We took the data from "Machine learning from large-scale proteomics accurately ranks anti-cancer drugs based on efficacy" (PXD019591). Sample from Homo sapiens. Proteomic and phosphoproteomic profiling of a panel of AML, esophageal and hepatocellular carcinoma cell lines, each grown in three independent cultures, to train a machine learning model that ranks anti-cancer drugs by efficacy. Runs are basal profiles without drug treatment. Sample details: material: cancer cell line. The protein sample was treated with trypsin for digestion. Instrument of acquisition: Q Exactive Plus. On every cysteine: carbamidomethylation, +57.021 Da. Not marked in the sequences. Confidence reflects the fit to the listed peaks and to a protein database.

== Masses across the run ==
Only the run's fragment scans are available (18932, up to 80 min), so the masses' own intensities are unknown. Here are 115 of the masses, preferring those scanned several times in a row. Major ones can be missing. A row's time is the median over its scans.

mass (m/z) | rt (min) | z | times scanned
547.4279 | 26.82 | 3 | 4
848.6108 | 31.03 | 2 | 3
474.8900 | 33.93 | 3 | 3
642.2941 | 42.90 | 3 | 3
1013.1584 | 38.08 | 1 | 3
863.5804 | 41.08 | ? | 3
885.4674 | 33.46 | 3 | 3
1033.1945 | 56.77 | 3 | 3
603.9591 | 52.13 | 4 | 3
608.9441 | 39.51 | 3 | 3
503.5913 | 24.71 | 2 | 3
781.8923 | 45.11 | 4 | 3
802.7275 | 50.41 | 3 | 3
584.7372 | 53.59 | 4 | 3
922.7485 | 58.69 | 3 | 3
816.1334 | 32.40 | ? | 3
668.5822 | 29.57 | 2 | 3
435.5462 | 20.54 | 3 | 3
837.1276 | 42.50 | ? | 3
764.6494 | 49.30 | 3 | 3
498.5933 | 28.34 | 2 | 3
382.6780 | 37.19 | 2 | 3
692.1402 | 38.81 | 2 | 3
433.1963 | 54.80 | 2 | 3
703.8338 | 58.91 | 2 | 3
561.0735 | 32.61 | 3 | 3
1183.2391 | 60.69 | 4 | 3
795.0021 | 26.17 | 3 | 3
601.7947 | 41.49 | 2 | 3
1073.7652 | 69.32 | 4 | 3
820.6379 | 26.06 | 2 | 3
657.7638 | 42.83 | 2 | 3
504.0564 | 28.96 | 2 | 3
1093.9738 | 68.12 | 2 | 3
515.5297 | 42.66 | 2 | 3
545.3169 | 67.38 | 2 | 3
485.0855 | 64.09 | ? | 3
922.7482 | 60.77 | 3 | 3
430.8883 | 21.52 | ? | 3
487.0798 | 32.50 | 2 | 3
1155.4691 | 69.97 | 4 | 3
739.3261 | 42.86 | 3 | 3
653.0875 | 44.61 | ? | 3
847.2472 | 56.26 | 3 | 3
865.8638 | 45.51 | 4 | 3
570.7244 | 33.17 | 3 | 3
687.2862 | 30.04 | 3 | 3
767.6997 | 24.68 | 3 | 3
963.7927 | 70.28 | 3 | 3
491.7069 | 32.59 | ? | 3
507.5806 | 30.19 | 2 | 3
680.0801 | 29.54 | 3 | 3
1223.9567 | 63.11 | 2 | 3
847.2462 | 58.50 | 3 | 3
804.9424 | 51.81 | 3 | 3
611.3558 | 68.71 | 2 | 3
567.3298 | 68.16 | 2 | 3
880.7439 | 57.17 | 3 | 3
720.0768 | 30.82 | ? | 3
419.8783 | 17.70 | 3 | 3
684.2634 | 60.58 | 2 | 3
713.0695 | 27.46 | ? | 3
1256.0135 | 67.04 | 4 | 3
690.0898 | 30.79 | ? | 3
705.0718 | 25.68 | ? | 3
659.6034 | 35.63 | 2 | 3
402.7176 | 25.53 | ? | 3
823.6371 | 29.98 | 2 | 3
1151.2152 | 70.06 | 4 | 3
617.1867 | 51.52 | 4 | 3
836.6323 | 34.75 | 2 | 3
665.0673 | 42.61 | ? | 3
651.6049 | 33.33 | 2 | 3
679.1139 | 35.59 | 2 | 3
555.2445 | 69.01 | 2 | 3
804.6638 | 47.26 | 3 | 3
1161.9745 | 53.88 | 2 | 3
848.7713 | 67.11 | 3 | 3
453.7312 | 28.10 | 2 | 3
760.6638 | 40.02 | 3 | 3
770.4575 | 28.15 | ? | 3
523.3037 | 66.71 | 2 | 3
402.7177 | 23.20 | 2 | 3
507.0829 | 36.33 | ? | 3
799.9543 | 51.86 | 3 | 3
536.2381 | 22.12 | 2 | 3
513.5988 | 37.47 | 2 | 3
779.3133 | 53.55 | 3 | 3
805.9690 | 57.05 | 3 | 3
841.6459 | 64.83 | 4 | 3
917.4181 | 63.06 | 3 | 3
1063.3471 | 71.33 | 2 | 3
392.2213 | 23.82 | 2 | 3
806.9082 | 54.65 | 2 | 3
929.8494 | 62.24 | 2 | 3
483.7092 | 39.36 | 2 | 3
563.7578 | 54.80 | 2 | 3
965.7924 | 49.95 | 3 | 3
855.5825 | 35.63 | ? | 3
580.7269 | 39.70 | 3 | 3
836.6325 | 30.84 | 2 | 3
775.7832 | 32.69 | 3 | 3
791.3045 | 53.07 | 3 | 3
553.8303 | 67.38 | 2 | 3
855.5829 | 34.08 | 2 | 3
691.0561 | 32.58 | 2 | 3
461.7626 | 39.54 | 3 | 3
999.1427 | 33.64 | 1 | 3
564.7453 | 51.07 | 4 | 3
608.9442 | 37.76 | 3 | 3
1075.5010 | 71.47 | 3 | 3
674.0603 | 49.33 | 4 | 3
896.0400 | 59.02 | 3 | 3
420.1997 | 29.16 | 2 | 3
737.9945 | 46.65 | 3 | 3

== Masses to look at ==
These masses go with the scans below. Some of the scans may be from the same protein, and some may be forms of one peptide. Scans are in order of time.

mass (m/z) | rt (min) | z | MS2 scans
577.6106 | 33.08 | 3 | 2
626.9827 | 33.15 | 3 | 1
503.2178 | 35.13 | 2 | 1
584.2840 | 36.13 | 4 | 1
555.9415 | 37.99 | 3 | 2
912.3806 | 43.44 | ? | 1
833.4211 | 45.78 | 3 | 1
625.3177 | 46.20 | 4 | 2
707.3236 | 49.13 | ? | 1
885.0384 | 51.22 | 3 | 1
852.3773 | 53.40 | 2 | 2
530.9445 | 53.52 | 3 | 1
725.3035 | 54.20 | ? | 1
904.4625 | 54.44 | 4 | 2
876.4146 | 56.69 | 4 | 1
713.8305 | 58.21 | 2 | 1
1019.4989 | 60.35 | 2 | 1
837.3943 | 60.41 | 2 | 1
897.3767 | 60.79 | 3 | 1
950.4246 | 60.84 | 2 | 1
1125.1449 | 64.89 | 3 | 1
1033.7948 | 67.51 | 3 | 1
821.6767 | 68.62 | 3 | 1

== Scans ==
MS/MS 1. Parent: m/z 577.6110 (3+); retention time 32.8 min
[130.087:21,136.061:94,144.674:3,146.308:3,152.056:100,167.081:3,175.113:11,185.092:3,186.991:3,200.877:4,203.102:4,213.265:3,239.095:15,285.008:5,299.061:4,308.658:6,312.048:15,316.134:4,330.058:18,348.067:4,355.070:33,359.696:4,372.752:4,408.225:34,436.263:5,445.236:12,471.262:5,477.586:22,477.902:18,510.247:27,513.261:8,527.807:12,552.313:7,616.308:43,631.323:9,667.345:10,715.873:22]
Match: TTPPTQKPPS(ph)PPMSGK
Reliability: low
Other contenders: TTPPT(ph)QKPPSPPMSGK (very low)
Too few site-determining ions to place the modification firmly.
Protein: Abl interactor 2 (ABI2, Q9NYB9), if the peptide is right
Explained peaks (best match): 616.31 (y6); 510.25 (y14³⁺); 715.87 (y14-H3PO4²⁺); 130.09 (y1-NH3); 667.35 (y13-H3PO4²⁺); 308.66 (y6²⁺); 203.10 (b2); 185.09 (b2-H2O)

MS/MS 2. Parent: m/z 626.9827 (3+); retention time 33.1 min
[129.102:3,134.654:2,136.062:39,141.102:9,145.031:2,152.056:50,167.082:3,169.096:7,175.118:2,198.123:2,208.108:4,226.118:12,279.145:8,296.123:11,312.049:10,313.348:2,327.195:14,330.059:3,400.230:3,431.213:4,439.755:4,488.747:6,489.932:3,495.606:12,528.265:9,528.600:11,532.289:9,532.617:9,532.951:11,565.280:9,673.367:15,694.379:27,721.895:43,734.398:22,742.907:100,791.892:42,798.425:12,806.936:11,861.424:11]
Match: APQPPSLPDRS(ph)PRPQR
Reliability: fairly high
Protein: Isoform 2 of Synaptopodin (SYNPO, Q8N3V7-2) (or a close relative)
Explained peaks: 742.91 (y13-H3PO4²⁺); 791.89 (y13²⁺); 694.38 (y12-H3PO4²⁺); 673.37 (b7-H2O); 327.20 (y5²⁺); 226.12 (int(PQ)); 806.94 (y14-H3PO4²⁺); 528.60 (y13³⁺+i); 141.10 (a2); 528.27 (y13³⁺); 279.15 (b3-H2O); 169.10 (b2); 488.75 (y7²⁺); 439.76 (y7-H3PO4²⁺); 400.23 (y3); 198.12 (int(PQ-CO)); 175.12 (y1)

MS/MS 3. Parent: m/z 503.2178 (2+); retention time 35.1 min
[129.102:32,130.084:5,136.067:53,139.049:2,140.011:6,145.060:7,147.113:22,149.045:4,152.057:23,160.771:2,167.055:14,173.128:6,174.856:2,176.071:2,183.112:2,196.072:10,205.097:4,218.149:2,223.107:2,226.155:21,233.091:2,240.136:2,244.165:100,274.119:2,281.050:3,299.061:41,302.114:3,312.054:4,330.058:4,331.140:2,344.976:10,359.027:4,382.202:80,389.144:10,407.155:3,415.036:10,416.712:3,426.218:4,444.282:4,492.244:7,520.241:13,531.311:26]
Match: GSS(ph)YSSIPK
Reliability: high
Protein: Filamin-C (FLNC, Q14315)
Explained peaks: 244.17 (y2); 382.20 (y7-H3PO4²⁺); 129.10 (y1-H2O); 531.31 (y5); 147.11 (y1); 226.16 (y2-H2O); 145.06 (b2); 130.08 (y1-NH3); 444.28 (y4); 312.05 (b3)

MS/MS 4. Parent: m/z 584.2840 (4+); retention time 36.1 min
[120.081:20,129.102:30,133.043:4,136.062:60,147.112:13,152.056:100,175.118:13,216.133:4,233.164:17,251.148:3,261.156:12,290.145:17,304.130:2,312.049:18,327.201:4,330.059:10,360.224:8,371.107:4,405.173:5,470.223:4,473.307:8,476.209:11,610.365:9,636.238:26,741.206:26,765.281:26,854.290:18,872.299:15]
Match: no confident match
A peptide near this m/z would explain some peaks: ECCHGDLLECADDR (3+, m/z 583.89): 175.12 (y1); 290.15 (y2); 405.17 (y3); 476.21 (y4); 636.24 (y5); 765.28 (y6); 872.30 (b7)

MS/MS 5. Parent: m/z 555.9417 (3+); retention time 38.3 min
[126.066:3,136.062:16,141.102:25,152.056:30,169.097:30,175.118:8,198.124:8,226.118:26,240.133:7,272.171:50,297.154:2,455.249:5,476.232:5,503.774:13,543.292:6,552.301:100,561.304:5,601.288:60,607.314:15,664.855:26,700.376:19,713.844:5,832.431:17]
Match: APAPQPPSLPDRS(ph)PR
Reliability: fairly high
Other contenders: APAPQPPS(ph)LPDRSPR (very low)
Too few site-determining ions to place the modification firmly.
Protein: Isoform 2 of Synaptopodin (SYNPO, Q8N3V7-2) (or a close relative)
Explained peaks (best match): 552.30 (y10-H3PO4²⁺); 601.29 (y10²⁺); 272.17 (y2); 169.10 (b2); 664.86 (y12-H3PO4²⁺); 226.12 (int(PQ)); 141.10 (a2); 700.38 (y13-H3PO4²⁺); 503.77 (y9-H3PO4²⁺); 198.12 (int(PQ-CO)); 175.12 (y1); 240.13 (b3); 713.84 (y12²⁺); 455.25 (y8-H3PO4²⁺); 476.23 (y12³⁺); 297.15 (int(APQ))

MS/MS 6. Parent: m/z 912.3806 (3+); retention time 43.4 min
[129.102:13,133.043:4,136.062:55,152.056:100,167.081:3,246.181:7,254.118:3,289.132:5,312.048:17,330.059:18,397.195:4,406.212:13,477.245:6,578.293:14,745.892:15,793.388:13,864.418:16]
Match: KGGSYTQAASSDSAQGS(ph)DVS(ph)LTACKV
Reliability: very low
Other contenders: KGGSYTQAASS(ph)DSAQGSDVS(ph)LTACKV (very low); KGGSYTQAAS(ph)SDSAQGSDVS(ph)LTACKV (very low); KGGSYTQAASSDS(ph)AQGSDVS(ph)LTACKV (very low)
Too few site-determining ions to place the modification firmly.
Protein: HLA class I histocompatibility antigen, A alpha chain (HLA-A, P04439), if the peptide is right
Explained peaks (best match): 864.42 (b9); 578.29 (y5); 406.21 (y3); 793.39 (b8); 246.18 (y2); 477.25 (y4); 289.13 (b6-NH3²⁺); 133.04 (Imm-C(cam)); 397.20 (b8²⁺)

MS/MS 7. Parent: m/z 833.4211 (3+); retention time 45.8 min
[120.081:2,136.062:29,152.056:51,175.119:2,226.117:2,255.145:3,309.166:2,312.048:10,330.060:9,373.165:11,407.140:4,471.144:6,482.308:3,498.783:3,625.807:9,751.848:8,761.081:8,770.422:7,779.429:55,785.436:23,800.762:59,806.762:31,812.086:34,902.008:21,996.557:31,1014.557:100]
Match: M(ox)RS(ph)PQPARPGSAAVPGAAFAPIPR
Reliability: low
Protein: Isoform 2 of Synaptopodin (SYNPO, Q8N3V7-2), if the peptide is right
Explained peaks: 1014.56 (y21²⁺); 800.76 (precursor-H3PO4³⁺); 812.09 (precursor-CH4SO³⁺); 996.56 (y10); 902.01 (y19²⁺); 373.17 (b3-H3PO4); 751.85 (b14²⁺); 471.14 (b3); 407.14 (b3-CH4SO); 498.78 (y10²⁺); 482.31 (y4); 255.15 (y2-NH3); 120.08 (Imm-F); 175.12 (y1); 226.12 (int(PQ))

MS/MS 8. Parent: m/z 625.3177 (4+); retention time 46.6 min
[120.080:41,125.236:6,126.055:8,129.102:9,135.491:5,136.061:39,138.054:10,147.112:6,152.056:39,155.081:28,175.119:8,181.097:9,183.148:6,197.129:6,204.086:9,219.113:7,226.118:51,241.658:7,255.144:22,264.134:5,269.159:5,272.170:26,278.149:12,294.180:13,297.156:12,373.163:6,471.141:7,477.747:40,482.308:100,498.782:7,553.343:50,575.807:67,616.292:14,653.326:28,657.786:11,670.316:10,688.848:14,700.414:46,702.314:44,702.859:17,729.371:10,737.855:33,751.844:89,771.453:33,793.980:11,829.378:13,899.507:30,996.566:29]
Match: M(ox)RS(ph)PQPARPGSAAVPGAAFAPIPR
Reliability: fairly high
Protein: Isoform 2 of Synaptopodin (SYNPO, Q8N3V7-2)
Explained peaks: 482.31 (y4); 751.84 (b14²⁺); 226.12 (int(PQ)); 553.34 (y5); 700.41 (y6); 702.31 (b13²⁺); 120.08 (Imm-F); 771.45 (y7); 899.51 (y9); 996.57 (y10); 155.08 (int(PG)); 653.33 (b13-H3PO4²⁺); 272.17 (y2); 255.14 (y2-NH3); 702.86 (b14-H3PO4²⁺); 297.16 (int(QPA)); 657.79 (b12-H2O²⁺); 175.12 (y1); 219.11 (int(AF)); 241.66 (y4²⁺); 498.78 (y10²⁺); 471.14 (b3); 197.13 (int(VP)); 373.16 (b9³⁺)

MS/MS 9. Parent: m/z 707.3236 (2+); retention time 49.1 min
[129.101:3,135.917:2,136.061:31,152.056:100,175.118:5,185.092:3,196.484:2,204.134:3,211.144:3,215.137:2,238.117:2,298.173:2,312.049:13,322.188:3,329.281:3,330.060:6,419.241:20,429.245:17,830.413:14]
Match: LPSTSGS(ph)EGVPFR
Reliability: fairly high
Protein: Ephrin type-A receptor 2 (EPHA2, P29317)
Explained peaks: 419.24 (y3); 830.41 (y8-H3PO4); 175.12 (y1); 211.14 (b2); 322.19 (y2); 298.17 (b3)

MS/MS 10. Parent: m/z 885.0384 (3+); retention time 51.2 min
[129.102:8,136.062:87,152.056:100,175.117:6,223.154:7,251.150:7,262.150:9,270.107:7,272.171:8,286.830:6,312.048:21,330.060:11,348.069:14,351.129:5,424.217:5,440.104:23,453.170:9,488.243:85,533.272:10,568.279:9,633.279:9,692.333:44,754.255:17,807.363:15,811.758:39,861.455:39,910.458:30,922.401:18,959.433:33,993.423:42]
Match: HIGLDSSSIGS(ph)GPGDAEADDGFPESR
Reliability: medium
Protein: Rho-associated protein kinase 2 (ROCK2, O75116), if the peptide is right
Explained peaks: 488.24 (y4); 692.33 (y6); 993.42 (y9); 910.46 (b9); 807.36 (y7); 262.15 (y2); 270.11 (int(PGD)); 251.15 (b2); 223.15 (a2); 175.12 (y1)

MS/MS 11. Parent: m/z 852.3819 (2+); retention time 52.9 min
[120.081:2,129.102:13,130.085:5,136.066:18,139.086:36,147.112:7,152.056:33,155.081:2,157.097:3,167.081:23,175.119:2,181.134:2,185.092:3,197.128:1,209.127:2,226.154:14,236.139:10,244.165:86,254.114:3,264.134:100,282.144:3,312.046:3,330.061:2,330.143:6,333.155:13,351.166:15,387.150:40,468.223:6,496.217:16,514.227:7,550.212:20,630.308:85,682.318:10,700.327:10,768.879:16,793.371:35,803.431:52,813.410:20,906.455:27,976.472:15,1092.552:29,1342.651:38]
Match: S(ph)PPSYSVLYPSSDPK
Reliability: high
Protein: Isoform 2 of Synaptopodin (SYNPO, Q8N3V7-2) (or a close relative)
Explained peaks: 264.13 (b3-H3PO4); 244.17 (y2); 630.31 (y6); 387.15 (int(PSSD)); 1342.65 (y12); 793.37 (y7); 1092.55 (y10); 906.46 (y8); 167.08 (b2-H3PO4); 813.41 (b8-H3PO4); 768.88 (y14²⁺); 976.47 (b9-H3PO4); 351.17 (b4-H3PO4); 226.15 (y2-H2O); 129.10 (y1-H2O); 700.33 (b7-H3PO4); 147.11 (y1); 514.23 (b5-H3PO4); 130.09 (y1-NH3); 185.09 (int(PS)); 282.14 (int(PPS)); 157.10 (int(PS-CO))

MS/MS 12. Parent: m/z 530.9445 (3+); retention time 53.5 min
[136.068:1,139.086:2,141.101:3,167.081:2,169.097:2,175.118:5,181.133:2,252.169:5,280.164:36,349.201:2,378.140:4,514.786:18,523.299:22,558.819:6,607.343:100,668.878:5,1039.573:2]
Match: S(ph)PLPAPPRPFLYR
Reliability: fairly high
Protein: Isoform 2 of Synaptopodin (SYNPO, Q8N3V7-2)
Explained peaks: 607.34 (y10²⁺); 280.16 (b3-H3PO4); 523.30 (y8²⁺); 514.79 (y8-NH3²⁺); 558.82 (y9²⁺); 175.12 (y1); 378.14 (b3); 141.10 (int(PA-CO)); 169.10 (int(PA)); 167.08 (b2-H3PO4)

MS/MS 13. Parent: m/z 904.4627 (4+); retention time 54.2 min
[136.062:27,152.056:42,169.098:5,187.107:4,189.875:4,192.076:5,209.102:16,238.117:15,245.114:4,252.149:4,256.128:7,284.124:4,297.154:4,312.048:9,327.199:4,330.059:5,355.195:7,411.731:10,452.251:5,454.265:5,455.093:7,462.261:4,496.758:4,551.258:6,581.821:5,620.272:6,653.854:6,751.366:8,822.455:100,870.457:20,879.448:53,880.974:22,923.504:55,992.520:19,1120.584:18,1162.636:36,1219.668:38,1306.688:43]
Match: AHSSPASLQLGAVS(ph)PGTLTPTGVVSGPAATPTAQHLR
Reliability: low
Other contenders: AHSSPASLQLGAVSPGTLT(ph)PTGVVSGPAATPTAQHLR (very low); AHSSPASLQLGAVSPGTLTPT(ph)GVVSGPAATPTAQHLR (very low); AHSSPASLQLGAVSPGT(ph)LTPTGVVSGPAATPTAQHLR (very low)
Too few site-determining ions to place the modification firmly.
Protein: Transcriptional coactivator YAP1 (YAP1, P46937)
Explained peaks (best match): 822.46 (y7); 923.50 (y8); 879.45 (b9); 1306.69 (y13); 1219.67 (y12); 1162.64 (y11); 992.52 (b10); 1120.58 (b12); 209.10 (b2); 238.12 (int(SPA-H2O)); 411.73 (y7²⁺); 751.37 (b8); 256.13 (int(SPA)); 620.27 (b7-H2O); 551.26 (b6); 653.85 (y13²⁺); 581.82 (y11²⁺); 454.27 (int(PTGVV)); 169.10 (int(PA)); 496.76 (b10²⁺); 462.26 (y8²⁺); 297.15 (int(GPAA)); 187.11 (int(VS))

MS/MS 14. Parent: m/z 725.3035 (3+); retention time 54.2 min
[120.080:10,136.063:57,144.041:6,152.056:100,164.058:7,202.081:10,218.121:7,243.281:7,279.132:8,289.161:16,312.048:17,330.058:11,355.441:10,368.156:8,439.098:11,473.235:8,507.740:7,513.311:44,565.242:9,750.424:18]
Match: NSTGGTSVGWDS(ph)PPAS(ph)PLQR
Reliability: medium
Other contenders: NSTGGTS(ph)VGWDSPPAS(ph)PLQR (very low)
Too few site-determining ions to place the modification firmly.
Protein: Alpha-1-syntrophin (SNTA1, Q13424), if the peptide is right
Explained peaks (best match): 513.31 (y4); 750.42 (y7-H3PO4); 202.08 (b2); 473.24 (y8²⁺); 507.74 (y9-H3PO4²⁺)

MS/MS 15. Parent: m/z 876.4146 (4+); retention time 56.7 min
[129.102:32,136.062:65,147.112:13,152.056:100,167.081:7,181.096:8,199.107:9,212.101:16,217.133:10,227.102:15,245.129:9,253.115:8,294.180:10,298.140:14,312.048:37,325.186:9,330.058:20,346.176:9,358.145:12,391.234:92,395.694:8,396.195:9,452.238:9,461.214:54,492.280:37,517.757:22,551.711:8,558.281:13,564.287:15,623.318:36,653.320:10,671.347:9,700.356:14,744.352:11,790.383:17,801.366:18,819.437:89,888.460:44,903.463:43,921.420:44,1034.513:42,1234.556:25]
Match: MPEANQLHLPNLNSQVDSPSSEKS(ph)PVMTPFK
Reliability: medium
Other contenders: MPEANQLHLPNLNSQVDS(ph)PSSEKSPVMTPFK (very low)
Too few site-determining ions to place the modification firmly.
Protein: a variant or close relative of LIM and calponin homology domains-containing protein 1 (LIMCH1, Q9UPQ0)
Explained peaks (best match): 391.23 (y3); 819.44 (y7); 461.21 (b8²⁺); 888.46 (y8-H3PO4); 921.42 (b8); 1034.51 (b9); 492.28 (y4); 623.32 (y5); 129.10 (y1-H2O); 517.76 (b9²⁺); 801.37 (y14²⁺); 212.10 (int(PN)); 227.10 (int(PE)); 298.14 (int(PEA)); 147.11 (y1); 358.15 (b3); 294.18 (y2); 653.32 (int(PEANQL)); 217.13 (int(PF-CO)); 245.13 (int(PF)); 346.18 (int(TPF)); 199.11 (int(TP)); 325.19 (int(LPN)); 181.10 (int(TP-H2O))

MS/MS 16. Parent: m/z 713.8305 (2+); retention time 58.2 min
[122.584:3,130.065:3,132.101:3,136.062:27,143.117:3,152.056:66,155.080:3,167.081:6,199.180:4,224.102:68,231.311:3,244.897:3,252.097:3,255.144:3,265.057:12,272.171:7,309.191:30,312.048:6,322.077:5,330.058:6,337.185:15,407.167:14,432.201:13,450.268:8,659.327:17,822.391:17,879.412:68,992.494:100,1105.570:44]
Match: S(ph)PGILGYNICPR
Reliability: high
Protein: Isoform 2 of Synaptopodin (SYNPO, Q8N3V7-2)
Explained peaks: 992.49 (y8); 879.41 (y7); 224.10 (b3-H3PO4); 1105.57 (y9); 822.39 (y6); 659.33 (y5); 337.19 (b4-H3PO4); 432.20 (y3); 265.06 (b2); 450.27 (b5-H3PO4); 272.17 (y2); 167.08 (b2-H3PO4); 322.08 (b3); 255.14 (y2-NH3); 155.08 (int(PG))

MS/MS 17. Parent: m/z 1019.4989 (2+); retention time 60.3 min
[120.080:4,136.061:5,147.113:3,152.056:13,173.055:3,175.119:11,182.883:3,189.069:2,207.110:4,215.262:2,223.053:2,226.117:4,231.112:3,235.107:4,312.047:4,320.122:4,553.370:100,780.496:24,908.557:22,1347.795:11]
Match: SFSDSS(ph)PQTIQGGLPPLVK
Reliability: low
Other contenders: SFS(ph)DSSPQTIQGGLPPLVK (very low); SFSDS(ph)SPQTIQGGLPPLVK (very low)
Too few site-determining ions to place the modification firmly.
Protein: Paraneoplastic antigen-like protein 5 (PNMA5, Q96PV4)
Explained peaks (best match): 553.37 (y5); 780.50 (y8); 908.56 (y9); 1347.80 (y13); 120.08 (Imm-F); 235.11 (b2); 207.11 (a2); 226.12 (int(PQ)); 147.11 (y1)

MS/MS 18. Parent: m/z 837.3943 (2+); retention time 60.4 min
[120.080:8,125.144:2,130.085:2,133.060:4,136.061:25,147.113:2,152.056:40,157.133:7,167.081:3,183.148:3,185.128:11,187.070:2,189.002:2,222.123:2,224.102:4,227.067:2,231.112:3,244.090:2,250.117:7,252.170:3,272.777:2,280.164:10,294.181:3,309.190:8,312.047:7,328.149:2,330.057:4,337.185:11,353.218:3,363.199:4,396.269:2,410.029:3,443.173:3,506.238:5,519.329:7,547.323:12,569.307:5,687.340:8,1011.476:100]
Match: LATS(ph)PIPTEDQFFK
Reliability: low
Other contenders: LAT(ph)SPIPTEDQFFK (very low)
Too few site-determining ions to place the modification firmly.
Protein: Phosphatidate phosphatase LPIN2 (LPIN2, Q92539), if the peptide is right
Explained peaks (best match): 1011.48 (y8); 185.13 (b2); 120.08 (Imm-F); 157.13 (a2); 506.24 (y8²⁺); 569.31 (y4); 443.17 (int(PTED)); 294.18 (y2); 147.11 (y1); 244.09 (int(DQ)); 328.15 (int(PTE)); 130.09 (y1-NH3)

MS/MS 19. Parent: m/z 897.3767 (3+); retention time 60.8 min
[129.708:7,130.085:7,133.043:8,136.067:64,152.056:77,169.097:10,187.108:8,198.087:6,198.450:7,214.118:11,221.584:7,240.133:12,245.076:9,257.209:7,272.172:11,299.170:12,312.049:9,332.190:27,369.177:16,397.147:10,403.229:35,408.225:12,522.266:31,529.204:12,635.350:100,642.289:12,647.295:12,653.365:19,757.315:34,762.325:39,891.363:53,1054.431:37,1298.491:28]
Match: S(ph)TGVVNIPAAECLDEYEDDEAGQK
Reliability: medium
Other contenders: ST(ph)GVVNIPAAECLDEYEDDEAGQK (very low)
Too few site-determining ions to place the modification firmly.
Protein: PRKC apoptosis WT1 regulator protein (PAWR, Q96IZ0)
Explained peaks (best match): 891.36 (y8); 762.33 (y7); 1054.43 (y9); 403.23 (y4); 1298.49 (y11); 332.19 (y3); 653.37 (b7-H3PO4); 369.18 (int(PAAE)); 529.20 (int(PAAEC)); 647.30 (y6); 642.29 (int(PAAECL)); 240.13 (int(PAA)); 133.04 (Imm-C(cam)); 130.09 (y1-NH3)

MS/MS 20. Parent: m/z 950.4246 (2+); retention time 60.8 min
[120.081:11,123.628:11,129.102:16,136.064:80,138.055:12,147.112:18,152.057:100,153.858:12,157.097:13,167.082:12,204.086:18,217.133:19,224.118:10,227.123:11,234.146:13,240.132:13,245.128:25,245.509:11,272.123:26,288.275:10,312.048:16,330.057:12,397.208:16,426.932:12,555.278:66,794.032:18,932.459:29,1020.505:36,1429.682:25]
Match: VGDTPFYADS(ph)LVGTYSK
Reliability: fairly high
Protein: Rho-associated protein kinase 2 (ROCK2, O75116) (or a close relative)
Explained peaks: 555.28 (y5); 272.12 (b3); 147.11 (y1); 129.10 (a2); 397.21 (y3); 157.10 (b2); 234.15 (y2); 120.08 (Imm-F)

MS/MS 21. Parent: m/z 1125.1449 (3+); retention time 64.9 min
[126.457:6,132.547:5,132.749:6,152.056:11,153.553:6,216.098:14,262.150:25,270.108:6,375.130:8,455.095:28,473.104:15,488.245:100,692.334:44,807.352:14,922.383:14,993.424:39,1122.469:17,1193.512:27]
Match: SQLQALHIGLDS(ph)SSIGS(ph)GPGDAEADDGFPESR
Reliability: very low
Other contenders: SQLQALHIGLDSS(ph)SIGS(ph)GPGDAEADDGFPESR (very low); SQLQALHIGLDS(ph)SS(ph)IGSGPGDAEADDGFPESR (very low); SQLQALHIGLDS(ph)S(ph)SIGSGPGDAEADDGFPESR (very low)
Too few site-determining ions to place the modification firmly.
Protein: Rho-associated protein kinase 2 (ROCK2, O75116), if the peptide is right
Explained peaks (best match): 488.25 (y4); 692.33 (y6); 993.42 (y9); 1193.51 (y11); 262.15 (y2); 1122.47 (y10); 922.38 (y8); 216.10 (b2); 807.35 (y7); 270.11 (int(PGD))

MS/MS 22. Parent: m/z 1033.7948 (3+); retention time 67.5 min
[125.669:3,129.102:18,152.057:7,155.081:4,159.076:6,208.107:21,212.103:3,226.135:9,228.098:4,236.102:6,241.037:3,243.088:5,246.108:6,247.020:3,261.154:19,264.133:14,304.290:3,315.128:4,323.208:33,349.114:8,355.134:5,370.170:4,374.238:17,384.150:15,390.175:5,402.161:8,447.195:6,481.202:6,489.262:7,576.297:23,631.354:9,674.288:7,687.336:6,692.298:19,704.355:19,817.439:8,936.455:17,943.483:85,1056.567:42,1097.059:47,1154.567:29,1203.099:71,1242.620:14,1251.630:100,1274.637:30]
Match: TGSSS(ph)PPGGPPKPGSQLDSMLGS(ph)LQSDLNK
Reliability: medium
Other contenders: TGSS(ph)SPPGGPPKPGSQLDSMLGS(ph)LQSDLNK (very low)
Too few site-determining ions to place the modification firmly.
Protein: Paxillin (PXN, P49023)
Explained peaks (best match): 1251.63 (y25-H3PO4²⁺); 943.48 (y9-H3PO4); 1203.10 (y24-H3PO4²⁺); 1056.57 (y10-H3PO4); 323.21 (int(PPK)); 1274.64 (y12-H3PO4); 576.30 (y5); 704.36 (y6); 261.15 (y2); 129.10 (y1-H2O); 936.46 (y18-H3PO4²⁺); 374.24 (y3); 817.44 (y7); 402.16 (b5-H3PO4); 489.26 (y4); 159.08 (b2); 246.11 (b3); 687.34 (y6-NH3); 228.10 (b3-H2O); 370.17 (int(PGSQ)); 155.08 (int(PG)); 315.13 (b4-H2O); 212.10 (int(PGG))

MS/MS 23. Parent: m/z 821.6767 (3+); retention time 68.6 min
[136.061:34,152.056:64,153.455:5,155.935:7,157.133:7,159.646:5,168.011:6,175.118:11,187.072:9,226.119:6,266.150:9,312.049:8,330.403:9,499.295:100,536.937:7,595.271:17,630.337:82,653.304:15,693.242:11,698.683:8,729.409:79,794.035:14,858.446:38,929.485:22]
Match: ALGCCS(ph)LPAES(ph)LDAEVMPQVR
Reliability: fairly high
Protein: Paraneoplastic antigen-like protein 5 (PNMA5, Q96PV4)
Explained peaks: 499.30 (y4); 630.34 (y5); 729.41 (y6); 858.45 (y7); 929.49 (y8); 693.24 (int(PAES(ph)LD)); 175.12 (y1); 187.07 (int(DA)); 157.13 (a2); 226.12 (int(PQ))

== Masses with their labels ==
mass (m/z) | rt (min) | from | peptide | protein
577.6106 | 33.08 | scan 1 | TTPPTQKPPS(ph)PPMSGK (uncertain) | ABI2, if the peptide is right
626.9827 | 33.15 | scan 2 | APQPPSLPDRS(ph)PRPQR | SYNPO (or a close relative)
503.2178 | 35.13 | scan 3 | GSS(ph)YSSIPK | FLNC
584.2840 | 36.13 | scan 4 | no label | -
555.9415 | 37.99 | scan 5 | APAPQPPSLPDRS(ph)PR (site uncertain) | SYNPO (or a close relative)
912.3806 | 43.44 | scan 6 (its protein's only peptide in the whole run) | KGGSYTQAASSDSAQGS(ph)DVS(ph)LTACKV (only a guess) | HLA-A, if the peptide is right (rests on one peptide)
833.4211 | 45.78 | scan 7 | M(ox)RS(ph)PQPARPGSAAVPGAAFAPIPR (uncertain) | SYNPO, if the peptide is right
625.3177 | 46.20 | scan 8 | M(ox)RS(ph)PQPARPGSAAVPGAAFAPIPR | SYNPO
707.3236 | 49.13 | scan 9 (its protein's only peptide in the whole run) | LPSTSGS(ph)EGVPFR | EPHA2 (rests on one peptide)
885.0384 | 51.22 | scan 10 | HIGLDSSSIGS(ph)GPGDAEADDGFPESR (uncertain) | ROCK2, if the peptide is right
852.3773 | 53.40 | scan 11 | S(ph)PPSYSVLYPSSDPK | SYNPO (or a close relative)
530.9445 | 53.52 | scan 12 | S(ph)PLPAPPRPFLYR | SYNPO
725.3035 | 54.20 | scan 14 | NSTGGTSVGWDS(ph)PPAS(ph)PLQR (uncertain) | SNTA1, if the peptide is right
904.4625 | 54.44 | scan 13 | AHSSPASLQLGAVS(ph)PGTLTPTGVVSGPAATPTAQHLR (site uncertain) | YAP1
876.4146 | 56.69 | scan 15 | MPEANQLHLPNLNSQVDSPSSEKS(ph)PVMTPFK (site uncertain) | a variant or close relative of LIMCH1
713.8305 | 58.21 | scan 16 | S(ph)PGILGYNICPR | SYNPO
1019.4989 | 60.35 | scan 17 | SFSDSS(ph)PQTIQGGLPPLVK (site uncertain) | PNMA5
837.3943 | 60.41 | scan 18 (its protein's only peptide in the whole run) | LATS(ph)PIPTEDQFFK (uncertain) | LPIN2, if the peptide is right (rests on one peptide)
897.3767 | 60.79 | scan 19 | S(ph)TGVVNIPAAECLDEYEDDEAGQK (site uncertain) | PAWR
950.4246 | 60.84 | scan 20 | VGDTPFYADS(ph)LVGTYSK | ROCK2 (or a close relative)
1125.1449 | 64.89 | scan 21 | SQLQALHIGLDS(ph)SSIGS(ph)GPGDAEADDGFPESR (only a guess) | ROCK2, if the peptide is right
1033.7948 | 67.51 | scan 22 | TGSSS(ph)PPGGPPKPGSQLDSMLGS(ph)LQSDLNK (site uncertain) | PXN
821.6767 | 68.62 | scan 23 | ALGCCS(ph)LPAES(ph)LDAEVMPQVR | PNMA5

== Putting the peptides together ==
- Scans 2, 5, 8, 11, 12 and 16: 6 peptides of Isoform 2 of Synaptopodin (SYNPO, Q8N3V7-2). These scans cover residues 269-286, 336-350, 802-825, 840-852 and 871-882 of its 903 residues. 3 of the peptides could also come from a close relative. Scan 7 may belong here too.
- Scans 17 and 23: 2 peptides of Paraneoplastic antigen-like protein 5 (PNMA5, Q96PV4). These scans cover residues 123-143 and 373-391 of its 448 residues.